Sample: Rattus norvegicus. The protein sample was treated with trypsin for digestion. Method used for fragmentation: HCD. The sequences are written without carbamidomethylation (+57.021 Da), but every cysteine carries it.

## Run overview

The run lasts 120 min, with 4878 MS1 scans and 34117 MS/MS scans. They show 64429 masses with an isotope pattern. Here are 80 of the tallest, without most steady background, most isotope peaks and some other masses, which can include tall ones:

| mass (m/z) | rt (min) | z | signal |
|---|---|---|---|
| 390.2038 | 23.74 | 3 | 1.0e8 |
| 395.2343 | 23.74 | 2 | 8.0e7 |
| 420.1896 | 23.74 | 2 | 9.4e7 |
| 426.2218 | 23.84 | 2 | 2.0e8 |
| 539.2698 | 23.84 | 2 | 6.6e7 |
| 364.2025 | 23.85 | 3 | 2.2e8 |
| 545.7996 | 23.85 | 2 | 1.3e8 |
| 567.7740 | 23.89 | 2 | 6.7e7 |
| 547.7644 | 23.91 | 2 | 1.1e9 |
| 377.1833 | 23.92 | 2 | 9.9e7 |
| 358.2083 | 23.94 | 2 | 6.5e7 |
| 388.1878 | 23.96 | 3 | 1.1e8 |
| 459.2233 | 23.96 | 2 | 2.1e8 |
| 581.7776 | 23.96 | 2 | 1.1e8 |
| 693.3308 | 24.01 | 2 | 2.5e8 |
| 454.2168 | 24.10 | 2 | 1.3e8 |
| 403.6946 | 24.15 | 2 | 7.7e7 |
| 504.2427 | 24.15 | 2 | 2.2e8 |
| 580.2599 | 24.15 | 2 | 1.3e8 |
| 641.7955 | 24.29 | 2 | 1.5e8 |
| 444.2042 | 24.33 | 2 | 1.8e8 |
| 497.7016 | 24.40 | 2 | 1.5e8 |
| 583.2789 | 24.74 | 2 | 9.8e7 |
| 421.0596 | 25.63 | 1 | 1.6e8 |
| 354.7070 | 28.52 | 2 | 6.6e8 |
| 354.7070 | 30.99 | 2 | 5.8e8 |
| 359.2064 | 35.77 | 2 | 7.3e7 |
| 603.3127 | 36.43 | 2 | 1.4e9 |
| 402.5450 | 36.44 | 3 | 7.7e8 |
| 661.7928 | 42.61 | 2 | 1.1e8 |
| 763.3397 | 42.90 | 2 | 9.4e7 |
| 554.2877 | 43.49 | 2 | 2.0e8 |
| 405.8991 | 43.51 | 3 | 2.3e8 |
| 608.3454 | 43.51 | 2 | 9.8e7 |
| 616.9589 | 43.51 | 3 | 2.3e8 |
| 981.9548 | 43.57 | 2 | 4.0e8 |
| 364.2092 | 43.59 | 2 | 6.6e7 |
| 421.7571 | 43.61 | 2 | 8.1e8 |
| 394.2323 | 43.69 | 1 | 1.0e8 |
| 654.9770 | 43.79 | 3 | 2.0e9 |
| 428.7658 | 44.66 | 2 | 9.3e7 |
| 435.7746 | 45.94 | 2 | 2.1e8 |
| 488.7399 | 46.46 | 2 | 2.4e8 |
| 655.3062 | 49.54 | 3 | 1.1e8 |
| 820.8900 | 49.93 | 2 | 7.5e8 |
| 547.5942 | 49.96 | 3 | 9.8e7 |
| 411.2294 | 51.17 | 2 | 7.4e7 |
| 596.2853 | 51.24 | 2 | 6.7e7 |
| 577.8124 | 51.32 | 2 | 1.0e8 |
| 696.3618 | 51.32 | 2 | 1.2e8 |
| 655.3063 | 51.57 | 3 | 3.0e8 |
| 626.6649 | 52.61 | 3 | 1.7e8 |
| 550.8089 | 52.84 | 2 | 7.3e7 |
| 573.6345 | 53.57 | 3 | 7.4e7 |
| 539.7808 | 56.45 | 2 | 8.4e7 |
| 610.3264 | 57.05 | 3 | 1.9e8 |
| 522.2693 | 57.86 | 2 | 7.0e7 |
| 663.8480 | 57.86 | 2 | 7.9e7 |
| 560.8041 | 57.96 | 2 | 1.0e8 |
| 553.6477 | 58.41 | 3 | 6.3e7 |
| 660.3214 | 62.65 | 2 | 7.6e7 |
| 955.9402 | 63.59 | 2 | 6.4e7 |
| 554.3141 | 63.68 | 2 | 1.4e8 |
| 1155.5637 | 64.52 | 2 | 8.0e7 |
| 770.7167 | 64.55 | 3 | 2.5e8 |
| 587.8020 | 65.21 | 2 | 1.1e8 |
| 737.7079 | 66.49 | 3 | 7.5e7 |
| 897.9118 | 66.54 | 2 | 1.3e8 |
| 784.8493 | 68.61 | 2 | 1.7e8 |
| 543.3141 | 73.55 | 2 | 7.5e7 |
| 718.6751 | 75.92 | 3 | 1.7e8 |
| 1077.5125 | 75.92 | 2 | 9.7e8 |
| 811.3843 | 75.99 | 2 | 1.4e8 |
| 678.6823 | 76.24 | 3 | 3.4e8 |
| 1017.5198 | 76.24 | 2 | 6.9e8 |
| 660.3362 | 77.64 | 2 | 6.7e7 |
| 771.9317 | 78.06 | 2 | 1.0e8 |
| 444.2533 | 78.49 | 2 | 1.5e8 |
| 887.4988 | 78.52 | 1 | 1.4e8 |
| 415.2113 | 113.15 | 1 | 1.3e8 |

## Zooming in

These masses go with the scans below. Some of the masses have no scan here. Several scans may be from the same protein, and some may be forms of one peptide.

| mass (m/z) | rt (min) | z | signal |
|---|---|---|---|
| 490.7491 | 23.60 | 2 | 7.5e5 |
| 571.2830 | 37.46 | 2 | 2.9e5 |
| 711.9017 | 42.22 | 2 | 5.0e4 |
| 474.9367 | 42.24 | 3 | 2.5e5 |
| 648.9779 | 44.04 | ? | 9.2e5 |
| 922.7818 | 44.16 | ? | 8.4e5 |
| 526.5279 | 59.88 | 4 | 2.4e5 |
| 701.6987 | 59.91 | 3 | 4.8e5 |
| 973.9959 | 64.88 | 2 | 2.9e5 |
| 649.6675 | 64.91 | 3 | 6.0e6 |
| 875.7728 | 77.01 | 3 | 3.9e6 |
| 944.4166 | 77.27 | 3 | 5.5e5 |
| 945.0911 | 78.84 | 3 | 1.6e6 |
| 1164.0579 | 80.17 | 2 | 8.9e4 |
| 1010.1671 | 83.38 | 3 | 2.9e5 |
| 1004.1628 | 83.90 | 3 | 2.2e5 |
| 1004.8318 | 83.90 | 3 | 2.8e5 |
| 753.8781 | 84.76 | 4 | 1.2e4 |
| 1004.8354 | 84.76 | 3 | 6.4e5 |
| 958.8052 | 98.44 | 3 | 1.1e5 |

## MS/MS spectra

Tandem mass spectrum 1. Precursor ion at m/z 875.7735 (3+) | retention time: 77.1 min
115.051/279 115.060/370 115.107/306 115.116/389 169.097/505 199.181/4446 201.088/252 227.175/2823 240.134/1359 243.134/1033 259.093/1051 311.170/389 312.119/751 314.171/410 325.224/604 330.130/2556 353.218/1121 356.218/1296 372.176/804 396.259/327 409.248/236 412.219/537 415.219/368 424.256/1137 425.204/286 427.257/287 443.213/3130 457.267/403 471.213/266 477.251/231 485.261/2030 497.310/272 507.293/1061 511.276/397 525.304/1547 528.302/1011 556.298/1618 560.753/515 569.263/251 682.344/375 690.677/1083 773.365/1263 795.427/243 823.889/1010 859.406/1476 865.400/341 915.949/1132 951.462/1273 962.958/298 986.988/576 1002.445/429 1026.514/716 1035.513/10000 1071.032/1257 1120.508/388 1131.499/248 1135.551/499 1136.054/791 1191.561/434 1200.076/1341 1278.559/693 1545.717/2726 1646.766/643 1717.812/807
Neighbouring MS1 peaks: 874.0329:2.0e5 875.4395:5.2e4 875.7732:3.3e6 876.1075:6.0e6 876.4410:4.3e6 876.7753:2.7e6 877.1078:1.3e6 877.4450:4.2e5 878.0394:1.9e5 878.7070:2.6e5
Peak identities: 1035.513: y19++, 199.181: a2, 443.213: int IEEA, 227.175: b2, 1545.717: y13, 330.130: int EEA, 485.261: b4, 556.298: b5, 525.304: int PAAIAT, 859.406: y15++, 240.134: int APA, 1200.076: y22++, 356.218: b3, 951.462: y17++, 773.365: y13++, 1071.032: y20++, 424.256: int PAAIA, 915.949: y16++, 353.218: int PAAI, 259.093: int EE, 243.134: int IE, 528.302: a5, 823.889: y14++, 1717.812: y15, 372.176: int IEE, 1136.054: y21++ isotope, 312.119: int EEA-H2O, 1026.514: y19-H2O++, 1278.559: y10, 1646.766: y14, 986.988: y18++, 169.097: int AP, 1135.551: y21++, 1191.561: y22-NH3++, 1002.445: y8, 457.267: a4, 311.170: int APAA, 865.400: y7, 201.088: int EA, 1131.499: y9, 795.427: b8, 477.251: y4
Possible peptides:
  IIEEAPAAIATPAVFEHMEQCAVK: 99%

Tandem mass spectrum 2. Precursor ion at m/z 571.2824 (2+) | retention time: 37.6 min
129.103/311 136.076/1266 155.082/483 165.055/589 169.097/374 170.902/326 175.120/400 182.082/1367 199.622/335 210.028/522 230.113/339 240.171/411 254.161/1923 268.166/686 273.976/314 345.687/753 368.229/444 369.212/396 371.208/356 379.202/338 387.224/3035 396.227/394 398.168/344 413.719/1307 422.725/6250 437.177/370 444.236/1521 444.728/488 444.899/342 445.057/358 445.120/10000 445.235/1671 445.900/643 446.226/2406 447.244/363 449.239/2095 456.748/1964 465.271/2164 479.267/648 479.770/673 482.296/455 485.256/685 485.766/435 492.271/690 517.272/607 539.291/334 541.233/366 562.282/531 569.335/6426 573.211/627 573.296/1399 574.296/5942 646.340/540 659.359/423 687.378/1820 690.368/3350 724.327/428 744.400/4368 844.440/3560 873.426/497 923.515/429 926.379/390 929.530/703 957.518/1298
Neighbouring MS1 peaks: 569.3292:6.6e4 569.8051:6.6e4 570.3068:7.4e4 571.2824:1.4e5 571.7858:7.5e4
Peak identities: 574.296: y6, 744.400: y8, 456.748: y10++, 687.378: y7, 485.256: y11++, 517.272: y5, 562.282: p-H2O++, 175.120: y1, 437.177: b6-H2O, 398.168: b5
Possible peptides:
  GDGPAGLGAPSSR: 99%

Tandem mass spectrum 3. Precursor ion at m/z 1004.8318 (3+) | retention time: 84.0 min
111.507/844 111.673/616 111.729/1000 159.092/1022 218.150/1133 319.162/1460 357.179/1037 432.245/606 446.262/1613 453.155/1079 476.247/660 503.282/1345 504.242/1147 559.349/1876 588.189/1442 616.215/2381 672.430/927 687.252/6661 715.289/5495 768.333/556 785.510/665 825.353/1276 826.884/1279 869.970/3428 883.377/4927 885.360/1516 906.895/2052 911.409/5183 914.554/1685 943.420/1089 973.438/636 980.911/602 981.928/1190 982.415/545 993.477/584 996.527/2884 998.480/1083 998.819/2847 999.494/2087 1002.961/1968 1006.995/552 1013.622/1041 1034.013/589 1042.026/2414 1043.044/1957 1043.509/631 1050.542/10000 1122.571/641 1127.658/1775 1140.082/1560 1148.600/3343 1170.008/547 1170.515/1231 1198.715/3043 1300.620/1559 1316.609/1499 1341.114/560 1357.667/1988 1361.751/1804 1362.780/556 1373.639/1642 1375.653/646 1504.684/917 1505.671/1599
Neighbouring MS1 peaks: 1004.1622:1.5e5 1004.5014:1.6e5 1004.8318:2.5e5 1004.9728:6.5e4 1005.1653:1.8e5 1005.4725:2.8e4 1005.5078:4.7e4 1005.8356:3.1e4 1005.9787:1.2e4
Peak identities: 1050.542: y20++, 1148.600: y22++, 1198.715: y11, 998.819: p-H2O+++, 1042.026: y20-NH3++, 559.349: y5, 1361.751: y12, 1127.658: y10, 914.554: y8, 446.262: y4, 1140.082: y22-NH3++, 218.150: y2, 943.420: b18++, 1013.622: y9, 672.430: y6, 785.510: y7
Possible peptides:
  MADHYVPVPGGANNNNYANVELILDIAK: 90%

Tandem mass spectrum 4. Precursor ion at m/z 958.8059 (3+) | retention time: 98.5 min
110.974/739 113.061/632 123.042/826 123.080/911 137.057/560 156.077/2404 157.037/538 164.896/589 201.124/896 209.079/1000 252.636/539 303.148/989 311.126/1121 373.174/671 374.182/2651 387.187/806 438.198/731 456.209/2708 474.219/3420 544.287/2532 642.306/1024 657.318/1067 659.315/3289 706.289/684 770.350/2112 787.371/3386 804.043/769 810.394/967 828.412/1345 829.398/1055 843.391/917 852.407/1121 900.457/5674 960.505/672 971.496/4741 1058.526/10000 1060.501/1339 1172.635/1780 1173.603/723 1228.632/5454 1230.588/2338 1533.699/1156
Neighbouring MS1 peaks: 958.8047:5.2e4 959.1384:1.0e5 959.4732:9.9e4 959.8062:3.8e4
Peak identities: 1058.526: y10, 900.457: y8, 1228.632: y12, 971.496: y9, 474.219: b5, 787.371: y7, 659.315: y6, 456.209: b5-H2O, 374.182: y3, 544.287: y5, 156.077: y1, 770.350: y7-NH3, 828.412: b9, 1533.699: b16, 642.306: b7, 303.148: y2, 810.394: b9-H2O, 201.124: int SL, 387.187: b4, 373.174: int SDLG
Possible peptides:
  EGSLSPASVSSDTLSDLGISALQDGLAFH: 99%

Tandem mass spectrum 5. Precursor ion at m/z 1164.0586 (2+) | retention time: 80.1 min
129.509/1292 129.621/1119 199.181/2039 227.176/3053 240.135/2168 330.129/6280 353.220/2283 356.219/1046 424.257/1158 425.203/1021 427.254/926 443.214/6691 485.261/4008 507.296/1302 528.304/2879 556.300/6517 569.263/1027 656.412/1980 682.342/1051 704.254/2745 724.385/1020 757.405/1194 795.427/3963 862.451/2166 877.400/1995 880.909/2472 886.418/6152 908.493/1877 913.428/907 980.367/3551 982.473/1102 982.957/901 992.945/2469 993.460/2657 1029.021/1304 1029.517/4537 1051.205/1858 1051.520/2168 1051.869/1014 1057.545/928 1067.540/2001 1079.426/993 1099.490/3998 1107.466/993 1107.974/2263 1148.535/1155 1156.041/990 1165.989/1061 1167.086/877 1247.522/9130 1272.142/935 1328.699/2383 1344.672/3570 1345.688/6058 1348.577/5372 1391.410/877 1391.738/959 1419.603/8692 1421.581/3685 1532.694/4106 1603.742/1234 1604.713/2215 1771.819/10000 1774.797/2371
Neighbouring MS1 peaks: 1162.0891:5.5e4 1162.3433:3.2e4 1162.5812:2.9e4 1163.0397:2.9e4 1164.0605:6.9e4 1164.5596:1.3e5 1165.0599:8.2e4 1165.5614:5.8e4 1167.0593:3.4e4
Compared with scan 1, this peptide measures about 298.20 Da lighter. The peaks in common include scan 1's b2, b3, b4, b5 and b8. Moved by the same mass: that scan's y8 to 704.254 (y5 here), y10 to 980.367 (y7 here), y13 to 1247.522 (y10 here), y14 to 1348.577 (y11 here), y15 to 1419.603 (y12 here).
Peak identities: 1771.819: y16, 1247.522: y10, 1419.603: y12, 443.214: int IEEA, 556.300: b5, 330.129: int EEA, 886.418: y16++, 1348.577: y11, 1532.694: y13, 485.261: b4, 795.427: b8, 980.367: y7, 227.176: b2, 528.304: a5, 704.254: y5, 353.220: int PAAI, 240.135: int APA, 199.181: a2, 877.400: y16-H2O++, 1603.742: y14, 424.257: int PAAIA, 356.219: b3, 724.385: b7, 1079.426: y8, 913.428: y17-NH3++
Possible peptides:
  IIEEAPAAIATPAVFEHMEQC: 99%

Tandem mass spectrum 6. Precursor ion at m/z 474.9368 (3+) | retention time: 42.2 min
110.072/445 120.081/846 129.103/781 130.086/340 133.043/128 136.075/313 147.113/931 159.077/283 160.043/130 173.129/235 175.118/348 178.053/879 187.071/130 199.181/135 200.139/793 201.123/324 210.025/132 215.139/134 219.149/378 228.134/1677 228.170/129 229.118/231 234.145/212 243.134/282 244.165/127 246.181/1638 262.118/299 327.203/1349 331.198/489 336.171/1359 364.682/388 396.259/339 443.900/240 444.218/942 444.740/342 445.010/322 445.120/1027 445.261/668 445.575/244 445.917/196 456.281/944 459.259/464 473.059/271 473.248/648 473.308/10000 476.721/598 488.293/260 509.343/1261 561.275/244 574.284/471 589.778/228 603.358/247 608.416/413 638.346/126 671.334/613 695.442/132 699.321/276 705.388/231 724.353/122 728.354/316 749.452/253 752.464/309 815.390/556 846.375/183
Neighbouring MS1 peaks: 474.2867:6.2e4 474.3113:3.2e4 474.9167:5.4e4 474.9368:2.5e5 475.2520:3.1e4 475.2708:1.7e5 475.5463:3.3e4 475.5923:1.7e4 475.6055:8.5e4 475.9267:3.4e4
Peak identities: 336.171: y7++, 509.343: b5, 147.113: y1, 129.103: y1-H2O, 671.334: y7, 815.390: y9, 331.198: y3, 574.284: y6, 459.259: y5, 608.416: b6, 364.682: y8++, 130.086: y1-NH3, 396.259: b4, 728.354: y8, 752.464: b8, 234.145: y2, 695.442: b7
Possible peptides:
  KGPLIVSGPDGAPSK: 99%

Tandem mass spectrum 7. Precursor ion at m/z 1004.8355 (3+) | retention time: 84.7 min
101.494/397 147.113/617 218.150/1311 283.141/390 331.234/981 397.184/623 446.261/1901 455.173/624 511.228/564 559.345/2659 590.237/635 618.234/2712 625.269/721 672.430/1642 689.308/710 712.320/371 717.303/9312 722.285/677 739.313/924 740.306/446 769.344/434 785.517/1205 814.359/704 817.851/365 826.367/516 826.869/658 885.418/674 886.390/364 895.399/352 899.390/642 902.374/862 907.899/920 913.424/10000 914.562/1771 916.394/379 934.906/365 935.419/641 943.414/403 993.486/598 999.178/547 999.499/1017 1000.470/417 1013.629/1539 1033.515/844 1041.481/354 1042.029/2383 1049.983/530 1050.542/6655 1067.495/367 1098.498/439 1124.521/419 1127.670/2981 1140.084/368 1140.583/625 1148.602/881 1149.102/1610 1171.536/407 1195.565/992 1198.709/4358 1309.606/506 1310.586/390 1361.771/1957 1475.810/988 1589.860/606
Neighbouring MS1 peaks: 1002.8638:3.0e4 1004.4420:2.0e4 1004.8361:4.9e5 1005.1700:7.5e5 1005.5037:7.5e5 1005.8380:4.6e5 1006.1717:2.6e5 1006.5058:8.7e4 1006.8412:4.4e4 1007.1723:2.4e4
The same precursor as scan 3. Shared peaks include that scan's y7, y8, y9, y10, y11, y12, y20++ and y22++.
Peak identities: 913.424: b8, 717.303: b6, 1050.542: y20++, 1198.709: y11, 1127.670: y10, 618.234: b5, 559.345: y5, 1042.029: y20-NH3++, 1361.771: y12, 446.261: y4, 914.562: y8, 672.430: y6, 1149.102: y22++ isotope, 1013.629: y9, 218.150: y2, 785.517: y7, 1195.565: b12, 1475.810: y13, 331.234: y3, 907.899: b17++, 1148.602: y22++, 689.308: a6, 814.359: b7, 826.869: b16++ isotope, 899.390: b17-NH3++, 590.237: a5, 1140.583: y22-NH3++ isotope, 455.173: b4, 397.184: int PGGAN, 147.113: y1, 1589.860: y14, 511.228: int PGGANN, 1049.983: b20++, 826.367: b16++, 1309.606: b13, 769.344: b15++, 1124.521: b11, 943.414: b18++, 283.141: int PGGA, 712.320: b14++, 1140.084: y22-NH3++, 1067.495: b10, 817.851: b16-NH3++, 934.906: b18-NH3++
Possible peptides:
  MADHYVPVPGGANNNNYANVELILDIAK: 99%

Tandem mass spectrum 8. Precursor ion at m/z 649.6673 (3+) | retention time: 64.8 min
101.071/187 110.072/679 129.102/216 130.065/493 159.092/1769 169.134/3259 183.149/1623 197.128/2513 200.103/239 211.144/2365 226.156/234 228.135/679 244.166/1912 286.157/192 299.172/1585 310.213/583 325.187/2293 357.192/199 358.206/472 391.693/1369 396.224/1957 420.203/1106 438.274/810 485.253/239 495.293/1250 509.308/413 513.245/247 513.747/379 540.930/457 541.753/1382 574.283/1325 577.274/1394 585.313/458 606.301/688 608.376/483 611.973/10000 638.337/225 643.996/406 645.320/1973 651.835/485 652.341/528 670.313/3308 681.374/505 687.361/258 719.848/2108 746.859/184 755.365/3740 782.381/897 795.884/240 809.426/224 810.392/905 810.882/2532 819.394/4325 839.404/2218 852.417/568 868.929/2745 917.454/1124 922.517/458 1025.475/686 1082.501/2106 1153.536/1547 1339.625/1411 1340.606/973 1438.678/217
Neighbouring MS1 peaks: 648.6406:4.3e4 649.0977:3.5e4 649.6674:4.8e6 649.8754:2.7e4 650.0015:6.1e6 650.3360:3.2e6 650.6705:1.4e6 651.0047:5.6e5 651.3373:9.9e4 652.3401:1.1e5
Peak identities: 611.973: y17+++, 819.394: y15++, 755.365: y14++, 670.313: y12++, 169.134: int PV-CO, 868.929: y16++, 810.882: y15-NH3++, 197.128: int PV, 211.144: b2, 325.187: int PVQ, 839.404: y8, 719.848: y13++, 1082.501: y10, 645.320: y6, 396.224: int PVQA, 244.166: y2, 159.092: imm(W), 183.149: a2, 299.172: int VQA, 1153.536: y11, 1339.625: y12, 577.274: y11++, 541.753: y10++, 391.693: y7++, 574.283: y5, 495.293: int PVQAV, 917.454: y17++, 420.203: y8++, 810.392: y15-H2O++, 782.381: y7, 438.274: b4, 1025.475: y9, 110.072: imm(H), 228.135: int VQ, 310.213: b3, 852.417: b16++, 652.341: b12++ isotope, 681.374: int PVQAVW, 651.835: b12++, 608.376: b6, 358.206: y3, 922.517: b9, 509.308: b5, 643.996: p-NH3+++, 687.361: b13++, 513.245: y9++, 485.253: int QAVW, 200.103: int QA, 226.156: y2-H2O, 1438.678: y13, 129.102: y1-H2O, 357.192: int AVW, 286.157: int VW, 101.071: imm(Q), 746.859: y14-NH3++
Possible peptides:
  IPVQAVWAGWGHASENPK: 99%

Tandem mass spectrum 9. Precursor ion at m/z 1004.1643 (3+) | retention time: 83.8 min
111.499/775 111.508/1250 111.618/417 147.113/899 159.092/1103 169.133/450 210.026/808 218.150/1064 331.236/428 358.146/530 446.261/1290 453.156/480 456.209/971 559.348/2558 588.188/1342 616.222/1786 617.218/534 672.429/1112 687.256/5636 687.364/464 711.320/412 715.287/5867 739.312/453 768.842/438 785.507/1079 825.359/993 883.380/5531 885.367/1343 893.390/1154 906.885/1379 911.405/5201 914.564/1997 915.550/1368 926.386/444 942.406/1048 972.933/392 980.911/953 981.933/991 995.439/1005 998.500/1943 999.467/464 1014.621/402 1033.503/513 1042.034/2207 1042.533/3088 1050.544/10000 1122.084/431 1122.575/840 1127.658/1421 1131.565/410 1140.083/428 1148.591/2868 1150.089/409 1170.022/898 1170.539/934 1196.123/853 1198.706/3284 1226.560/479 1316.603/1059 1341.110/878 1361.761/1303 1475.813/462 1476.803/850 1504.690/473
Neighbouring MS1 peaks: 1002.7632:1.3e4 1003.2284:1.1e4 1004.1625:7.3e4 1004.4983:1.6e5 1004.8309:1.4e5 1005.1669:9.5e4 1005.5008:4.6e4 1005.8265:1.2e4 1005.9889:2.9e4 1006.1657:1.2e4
Compared with scan 3, this peptide measures about 2.00 Da lighter. Shared peaks include that scan's y6, y7, y8, y10, y11, y12, y20++ and y22++. Shifted by that mass, divided by the ion's charge: that scan's b18++ to 942.406.
Peak identities: 1050.544: y20++, 715.287: b6, 911.405: b8, 1198.706: y11, 1042.533: y20-NH3++ isotope, 1148.591: y22++, 559.348: y5, 1042.034: y20-NH3++, 914.564: y8, 998.500: p-NH3+++, 616.222: b5, 1127.658: y10, 906.885: b17++, 1361.761: y12, 446.261: y4, 893.390: b8-H2O, 672.429: y6, 785.507: y7, 218.150: y2, 942.406: b18++, 825.359: b16++, 456.209: b8++, 147.113: y1, 1170.022: b22++, 358.146: b6++, 453.156: b4, 1226.560: b23++, 1475.813: y13, 1140.083: y22-NH3++, 331.236: y3, 711.320: b14++
Possible peptides:
  M(ox)AD(-h2o)HYVPVPGGANNNNYANVELILDIAK: 85%
  another sequence or form: 15%

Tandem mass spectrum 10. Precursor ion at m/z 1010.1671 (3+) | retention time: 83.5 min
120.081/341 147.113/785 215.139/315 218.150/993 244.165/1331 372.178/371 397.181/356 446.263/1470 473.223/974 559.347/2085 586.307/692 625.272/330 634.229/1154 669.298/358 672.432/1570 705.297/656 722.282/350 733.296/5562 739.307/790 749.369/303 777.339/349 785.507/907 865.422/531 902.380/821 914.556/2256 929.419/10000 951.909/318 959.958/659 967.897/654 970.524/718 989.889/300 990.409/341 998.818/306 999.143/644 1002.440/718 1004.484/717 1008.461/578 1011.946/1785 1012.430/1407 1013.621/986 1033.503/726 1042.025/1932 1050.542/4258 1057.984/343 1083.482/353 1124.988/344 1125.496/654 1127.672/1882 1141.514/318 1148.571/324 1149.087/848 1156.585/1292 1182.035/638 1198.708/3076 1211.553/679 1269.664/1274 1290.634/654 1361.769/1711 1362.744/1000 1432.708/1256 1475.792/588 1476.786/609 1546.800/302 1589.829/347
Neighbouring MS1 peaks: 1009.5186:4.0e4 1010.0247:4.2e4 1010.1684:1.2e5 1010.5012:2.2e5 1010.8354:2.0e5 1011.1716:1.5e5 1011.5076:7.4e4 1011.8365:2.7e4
Compared with scan 7, the neutral mass is about 15.99 Da heavier. The peaks in common include scan 7's y8, y9, y10, y11, y12, y13, y14 and y20++. Moved by the same mass: scan 7's b5 to 634.229, b6 to 733.296, b8 to 929.419, b10 to 1083.482, b12 to 1211.553.
Peak identities: 929.419: b8, 733.296: b6, 1050.542: y20++, 1198.708: y11, 914.556: y8, 559.347: y5, 1042.025: y20-NH3++, 1127.672: y10, 1361.769: y12, 672.432: y6, 446.263: y4, 1432.708: b27-H2O++, 634.229: b5, 218.150: y2, 1013.621: y9, 785.507: y7, 147.113: y1, 1004.484: p-NH3+++, 1211.553: b12, 1476.786: y13 isotope, 1475.792: y13, 1008.461: b9-H2O, 865.422: b8-CH4SO, 669.298: b6-CH4SO, 397.181: int PGGAN, 1083.482: b10, 777.339: b15++, 1589.829: y14, 1057.984: b20++
Possible peptides:
  M(ox)ADHYVPVPGGANNNNYANVELILDIAK: 98%
Probably mixed in: TLEELYLDANQIEELPK (2+, m/z 1009.52): 215.139: b2, 244.165: y2, 473.223: b4, 586.307: b5, 749.369: b6, 970.524: y8, 1156.585: y10, 1269.664: y11

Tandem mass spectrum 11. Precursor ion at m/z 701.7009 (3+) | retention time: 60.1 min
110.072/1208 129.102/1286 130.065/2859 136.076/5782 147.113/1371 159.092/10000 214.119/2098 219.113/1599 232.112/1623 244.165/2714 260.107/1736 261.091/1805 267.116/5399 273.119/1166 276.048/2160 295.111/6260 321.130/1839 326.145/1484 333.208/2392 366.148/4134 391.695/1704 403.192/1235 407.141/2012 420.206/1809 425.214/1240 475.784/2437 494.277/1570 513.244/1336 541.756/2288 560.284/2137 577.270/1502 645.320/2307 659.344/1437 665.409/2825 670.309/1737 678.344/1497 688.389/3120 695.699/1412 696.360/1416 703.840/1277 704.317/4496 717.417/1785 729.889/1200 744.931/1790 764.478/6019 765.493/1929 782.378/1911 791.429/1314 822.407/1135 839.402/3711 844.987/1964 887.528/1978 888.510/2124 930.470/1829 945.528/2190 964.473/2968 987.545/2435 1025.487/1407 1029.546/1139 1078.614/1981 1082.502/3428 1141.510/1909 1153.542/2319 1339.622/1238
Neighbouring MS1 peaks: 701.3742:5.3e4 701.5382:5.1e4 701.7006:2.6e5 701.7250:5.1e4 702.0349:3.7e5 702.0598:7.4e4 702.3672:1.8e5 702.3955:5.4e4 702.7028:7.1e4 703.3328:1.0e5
Against scan 8, the neutral mass is about 156.10 Da heavier. The peaks in common include that scan's y9, y9++, y10, y10++, y11, y11++, y12 and y12++. Moved by the same mass, divided by the ion's charge: scan 8's b5 to 665.409 (b6 here), b6 to 764.478 (b7 here), b9 to 1078.614 (b10 here), b12++ to 729.889 (b13++ here), b16++ to 930.470 (b17++ here).
Peak identities: 159.092: imm(W), 764.478: b7, 839.402: y8, 1082.502: y10, 665.409: b6, 244.165: y2, 475.784: b8++, 333.208: b6++, 1153.542: y11, 645.320: y6, 541.756: y10++, 1078.614: b10, 782.378: y7, 930.470: b17++, 420.206: y8++, 670.309: y12++, 391.695: y7++, 577.270: y11++, 695.699: p-H2O+++, 1025.487: y9, 147.113: y1, 513.244: y9++, 129.102: y1-H2O, 1339.622: y12, 110.072: imm(H), 729.889: b13++
Possible peptides:
  RIPVQAVWAGWGHASENPK: 99%

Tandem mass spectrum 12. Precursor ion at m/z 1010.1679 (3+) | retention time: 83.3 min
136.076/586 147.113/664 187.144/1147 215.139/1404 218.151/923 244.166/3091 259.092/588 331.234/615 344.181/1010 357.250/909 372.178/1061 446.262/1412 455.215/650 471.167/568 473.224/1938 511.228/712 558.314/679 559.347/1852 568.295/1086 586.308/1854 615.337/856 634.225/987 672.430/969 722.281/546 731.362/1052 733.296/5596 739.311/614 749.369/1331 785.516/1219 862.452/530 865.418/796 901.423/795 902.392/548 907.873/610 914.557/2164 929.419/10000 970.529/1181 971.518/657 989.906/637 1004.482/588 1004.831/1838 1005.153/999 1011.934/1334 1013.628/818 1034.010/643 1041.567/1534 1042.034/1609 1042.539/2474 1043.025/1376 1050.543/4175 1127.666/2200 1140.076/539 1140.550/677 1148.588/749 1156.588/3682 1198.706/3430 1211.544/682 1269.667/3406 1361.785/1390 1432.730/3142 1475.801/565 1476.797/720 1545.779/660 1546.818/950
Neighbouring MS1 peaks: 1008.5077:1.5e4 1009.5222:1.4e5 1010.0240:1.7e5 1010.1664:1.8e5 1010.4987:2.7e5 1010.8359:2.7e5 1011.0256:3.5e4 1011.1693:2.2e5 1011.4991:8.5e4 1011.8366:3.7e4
The same precursor as scan 10 and at about the same time. Recurring here: scan 10's y7, y8, y9, y10, y11, y12, y13 and y20++.
Peak identities: 929.419: b8, 733.296: b6, 1050.543: y20++, 1198.706: y11, 1432.730: y27-NH3++, 1042.539: y20-NH3++ isotope, 1127.666: y10, 914.557: y8, 559.347: y5, 1042.034: y20-NH3++, 446.262: y4, 1361.785: y12, 785.516: y7, 634.225: b5, 672.430: y6, 218.151: y2, 1013.628: y9, 865.418: b8-CH4SO, 901.423: a8, 1148.588: y22++, 1476.797: y13 isotope, 511.228: int PGGANN, 1211.544: b12, 147.113: y1, 331.234: y3, 1004.482: p-NH3+++, 136.076: imm(Y), 471.167: b4, 1475.801: y13, 1140.076: y22-NH3++
Possible peptides:
  M(ox)ADHYVPVPGGANNNNYANVELILDIAK: 98%
Probably mixed in: TLEELYLDANQIEELPK (2+, m/z 1009.52): 215.139: b2, 244.166: y2, 344.181: b3, 357.250: y3, 473.224: b4, 586.308: b5, 615.337: y5, 749.369: b6, 862.452: b7, 1156.588: y10, 1269.667: y11

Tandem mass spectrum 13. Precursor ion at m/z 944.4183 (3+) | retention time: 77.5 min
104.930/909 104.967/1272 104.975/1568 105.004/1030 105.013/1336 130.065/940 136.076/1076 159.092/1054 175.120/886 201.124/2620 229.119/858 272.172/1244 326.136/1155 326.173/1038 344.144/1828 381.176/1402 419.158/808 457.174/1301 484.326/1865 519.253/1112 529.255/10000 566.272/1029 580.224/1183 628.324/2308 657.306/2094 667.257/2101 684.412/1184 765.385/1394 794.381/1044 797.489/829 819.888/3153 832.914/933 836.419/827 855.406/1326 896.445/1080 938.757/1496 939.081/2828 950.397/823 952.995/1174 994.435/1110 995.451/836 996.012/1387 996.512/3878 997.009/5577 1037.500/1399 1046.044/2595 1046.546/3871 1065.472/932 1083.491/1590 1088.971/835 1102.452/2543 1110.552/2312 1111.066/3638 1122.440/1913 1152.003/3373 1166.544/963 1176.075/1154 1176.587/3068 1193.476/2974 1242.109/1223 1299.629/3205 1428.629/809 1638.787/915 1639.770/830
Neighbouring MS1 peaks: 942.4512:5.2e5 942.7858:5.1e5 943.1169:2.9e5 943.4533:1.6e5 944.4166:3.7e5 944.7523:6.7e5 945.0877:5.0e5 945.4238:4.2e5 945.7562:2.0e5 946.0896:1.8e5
Peak identities: 529.255: y4, 1152.003: b21++, 819.888: y14++, 1193.476: b11, 201.124: int ID-CO, 1102.452: b20++, 628.324: y5, 667.257: b6, 657.306: y11++, 1122.440: b10, 938.757: p-NH3+++, 1037.500: y9, 765.385: y6, 855.406: y15++, 272.172: y2, 580.224: b5-H2O, 519.253: y9++, 136.076: imm(Y), 159.092: imm(W), 326.173: int PID, 1166.544: y10, 1638.787: y14, 175.120: y1, 229.119: int ID, 836.419: y7, 950.397: b8, 1428.629: y12
Possible peptides:
  M(ox)MYGVS(-h2o)PWGDAPIDFENSAHVPCPR: 40%
  M(ox)MYGVSPWGD(-h2o)APIDFENSAHVPCPR: 25%
  MM(ox)YGVS(-h2o)PWGDAPIDFENSAHVPCPR: 15%
  another sequence or form: 20%
The doubt is over which residue is modified.

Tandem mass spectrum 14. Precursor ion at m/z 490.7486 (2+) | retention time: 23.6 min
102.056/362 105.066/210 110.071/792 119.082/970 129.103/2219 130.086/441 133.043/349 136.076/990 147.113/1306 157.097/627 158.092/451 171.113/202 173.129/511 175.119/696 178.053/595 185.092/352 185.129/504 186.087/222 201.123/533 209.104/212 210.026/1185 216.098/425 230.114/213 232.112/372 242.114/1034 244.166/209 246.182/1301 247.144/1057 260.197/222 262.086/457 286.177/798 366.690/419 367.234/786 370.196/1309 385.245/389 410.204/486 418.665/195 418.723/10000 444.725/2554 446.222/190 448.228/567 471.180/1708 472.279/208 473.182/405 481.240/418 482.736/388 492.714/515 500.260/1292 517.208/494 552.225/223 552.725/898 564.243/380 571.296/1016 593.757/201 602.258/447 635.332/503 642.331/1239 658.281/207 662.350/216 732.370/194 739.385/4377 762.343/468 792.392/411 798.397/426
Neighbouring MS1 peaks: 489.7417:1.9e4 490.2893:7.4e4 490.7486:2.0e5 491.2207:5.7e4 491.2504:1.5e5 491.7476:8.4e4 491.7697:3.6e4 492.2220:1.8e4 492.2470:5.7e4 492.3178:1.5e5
Peak identities: 418.723: y9++, 739.385: y8, 370.196: y8++, 500.260: y5, 642.331: y7, 242.114: b3, 571.296: y6, 175.119: y1, 410.204: b5, 158.092: y1-NH3, 481.240: b6
Possible peptides:
  SGPPAAGPGNR: 99%

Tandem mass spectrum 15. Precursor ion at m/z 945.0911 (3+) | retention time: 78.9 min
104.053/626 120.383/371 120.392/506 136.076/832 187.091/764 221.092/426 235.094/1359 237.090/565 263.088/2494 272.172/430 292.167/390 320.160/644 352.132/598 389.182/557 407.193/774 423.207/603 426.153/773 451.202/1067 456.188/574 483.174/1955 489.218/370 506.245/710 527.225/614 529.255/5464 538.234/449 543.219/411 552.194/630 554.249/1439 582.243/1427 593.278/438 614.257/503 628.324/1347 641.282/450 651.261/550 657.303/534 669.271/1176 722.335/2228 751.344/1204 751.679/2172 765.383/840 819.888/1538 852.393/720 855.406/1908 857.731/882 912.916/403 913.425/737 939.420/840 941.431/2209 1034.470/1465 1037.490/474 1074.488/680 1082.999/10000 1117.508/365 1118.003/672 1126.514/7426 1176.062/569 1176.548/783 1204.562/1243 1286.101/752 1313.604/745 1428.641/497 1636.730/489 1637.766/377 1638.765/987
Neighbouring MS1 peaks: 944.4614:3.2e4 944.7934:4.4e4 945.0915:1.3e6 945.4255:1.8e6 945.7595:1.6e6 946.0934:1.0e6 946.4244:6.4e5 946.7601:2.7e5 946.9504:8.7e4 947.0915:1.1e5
Peak identities: 1082.999: y19++, 1126.514: y20++, 529.255: y4, 263.088: b2, 941.431: y17++, 483.174: b4, 855.406: y15++, 819.888: y14++, 1034.470: y18++, 554.249: a5, 582.243: b5, 235.094: a2, 628.324: y5, 1204.562: y22++, 669.271: b6, 451.202: int MYGV, 1638.765: y14, 857.731: y23+++, 765.383: y6, 939.420: p-NH3+++, 136.076: imm(Y), 407.193: int YGVS, 426.153: b3, 1286.101: y23++, 1313.604: y11, 913.425: y16++ isotope, 1074.488: y19-NH3++, 1118.003: y20-NH3++, 320.160: int YGV, 104.053: imm(M), 527.225: int PWGDA, 352.132: int MYG, 456.188: int PWGD, 651.261: b6-H2O, 657.303: y11++, 1428.641: y12, 1037.490: y9, 641.282: a6, 272.172: y2, 221.092: int YG, 912.916: y16++, 1117.508: y20-H2O++
Possible peptides:
  MMYGVSPWGDAPIDFENSAHVPCPR: 99%

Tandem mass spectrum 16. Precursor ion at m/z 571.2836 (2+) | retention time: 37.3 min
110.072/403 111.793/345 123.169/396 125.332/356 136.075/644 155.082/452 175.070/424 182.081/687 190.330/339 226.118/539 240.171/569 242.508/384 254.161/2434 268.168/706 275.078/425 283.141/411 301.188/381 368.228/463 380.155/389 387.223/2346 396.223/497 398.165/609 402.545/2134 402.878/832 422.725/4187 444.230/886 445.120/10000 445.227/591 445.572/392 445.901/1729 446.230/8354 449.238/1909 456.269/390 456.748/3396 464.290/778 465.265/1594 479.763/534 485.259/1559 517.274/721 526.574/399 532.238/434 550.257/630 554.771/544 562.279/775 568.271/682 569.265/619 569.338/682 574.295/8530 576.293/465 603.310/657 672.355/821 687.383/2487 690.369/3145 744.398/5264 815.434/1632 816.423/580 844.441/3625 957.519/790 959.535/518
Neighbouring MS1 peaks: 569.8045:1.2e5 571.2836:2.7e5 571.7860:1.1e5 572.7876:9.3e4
Same precursor as scan 2 and at about the same time. Shared peaks include that scan's b5, y5, y6, y7, y8, y10++ and y11++.
Peak identities: 574.295: y6, 446.230: y4, 744.398: y8, 456.748: y10++, 687.383: y7, 815.434: y9, 485.259: y11++, 562.279: p-H2O++, 517.274: y5, 568.271: b7, 550.257: b7-H2O, 398.165: b5, 226.118: int GPA, 396.223: int PAGLG, 155.082: int GP, 175.070: int SS, 283.141: int GPAG, 380.155: b5-H2O
Possible peptides:
  GDGPAGLGAPSSR: 99%

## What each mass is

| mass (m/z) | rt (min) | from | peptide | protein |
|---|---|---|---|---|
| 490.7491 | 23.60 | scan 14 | SGPPAAGPGNR | Cct4 |
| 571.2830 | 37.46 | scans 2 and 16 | GDGPAGLGAPSSR | Slc6a8 |
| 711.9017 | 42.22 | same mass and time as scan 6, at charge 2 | KGPLIVSGPDGAPSK | Slc6a8 |
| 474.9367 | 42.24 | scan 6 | KGPLIVSGPDGAPSK | Slc6a8 |
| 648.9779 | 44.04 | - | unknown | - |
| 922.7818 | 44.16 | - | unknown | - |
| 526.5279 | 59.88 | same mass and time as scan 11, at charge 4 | RIPVQAVWAGWGHASENPK | Acaca |
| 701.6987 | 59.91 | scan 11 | RIPVQAVWAGWGHASENPK | Acaca |
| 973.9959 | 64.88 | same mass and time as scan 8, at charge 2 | IPVQAVWAGWGHASENPK | Acaca |
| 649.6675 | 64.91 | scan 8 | IPVQAVWAGWGHASENPK | Acaca |
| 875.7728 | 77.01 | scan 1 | IIEEAPAAIATPAVFEHMEQCAVK | Acaca |
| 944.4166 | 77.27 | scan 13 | M(ox)MYGVS(-h2o)PWGDAPIDFENSAHVPCPR (only a guess) | Acaca, if the peptide is right |
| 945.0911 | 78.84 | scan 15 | MMYGVSPWGDAPIDFENSAHVPCPR | Acaca |
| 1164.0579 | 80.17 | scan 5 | IIEEAPAAIATPAVFEHMEQC | Acaca |
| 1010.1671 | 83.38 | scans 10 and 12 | M(ox)ADHYVPVPGGANNNNYANVELILDIAK | Acaca |
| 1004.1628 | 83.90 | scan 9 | M(ox)AD(-h2o)HYVPVPGGANNNNYANVELILDIAK | Acaca |
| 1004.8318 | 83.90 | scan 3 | MADHYVPVPGGANNNNYANVELILDIAK | Acaca |
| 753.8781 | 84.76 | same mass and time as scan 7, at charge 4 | MADHYVPVPGGANNNNYANVELILDIAK | Acaca |
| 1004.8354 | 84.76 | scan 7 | MADHYVPVPGGANNNNYANVELILDIAK | Acaca |
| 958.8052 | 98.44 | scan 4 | EGSLSPASVSSDTLSDLGISALQDGLAFH | Acaca |

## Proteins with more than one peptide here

- Scans 1, 3, 4, 5, 7, 8, 9, 10, 11, 12 and 15: 7 peptides of Acetyl-CoA carboxylase 1 (Acaca, P11497). These scans cover residues 45-73, 170-216, 386-409 and 477-501 of its 2345 residues. Scan 13 may belong here too.
- Scans 2, 6 and 16: 2 peptides of Sodium- and chloride-dependent creatine transporter 1 (Slc6a8, P28570). These scans cover residues 19-46 of its 635 residues.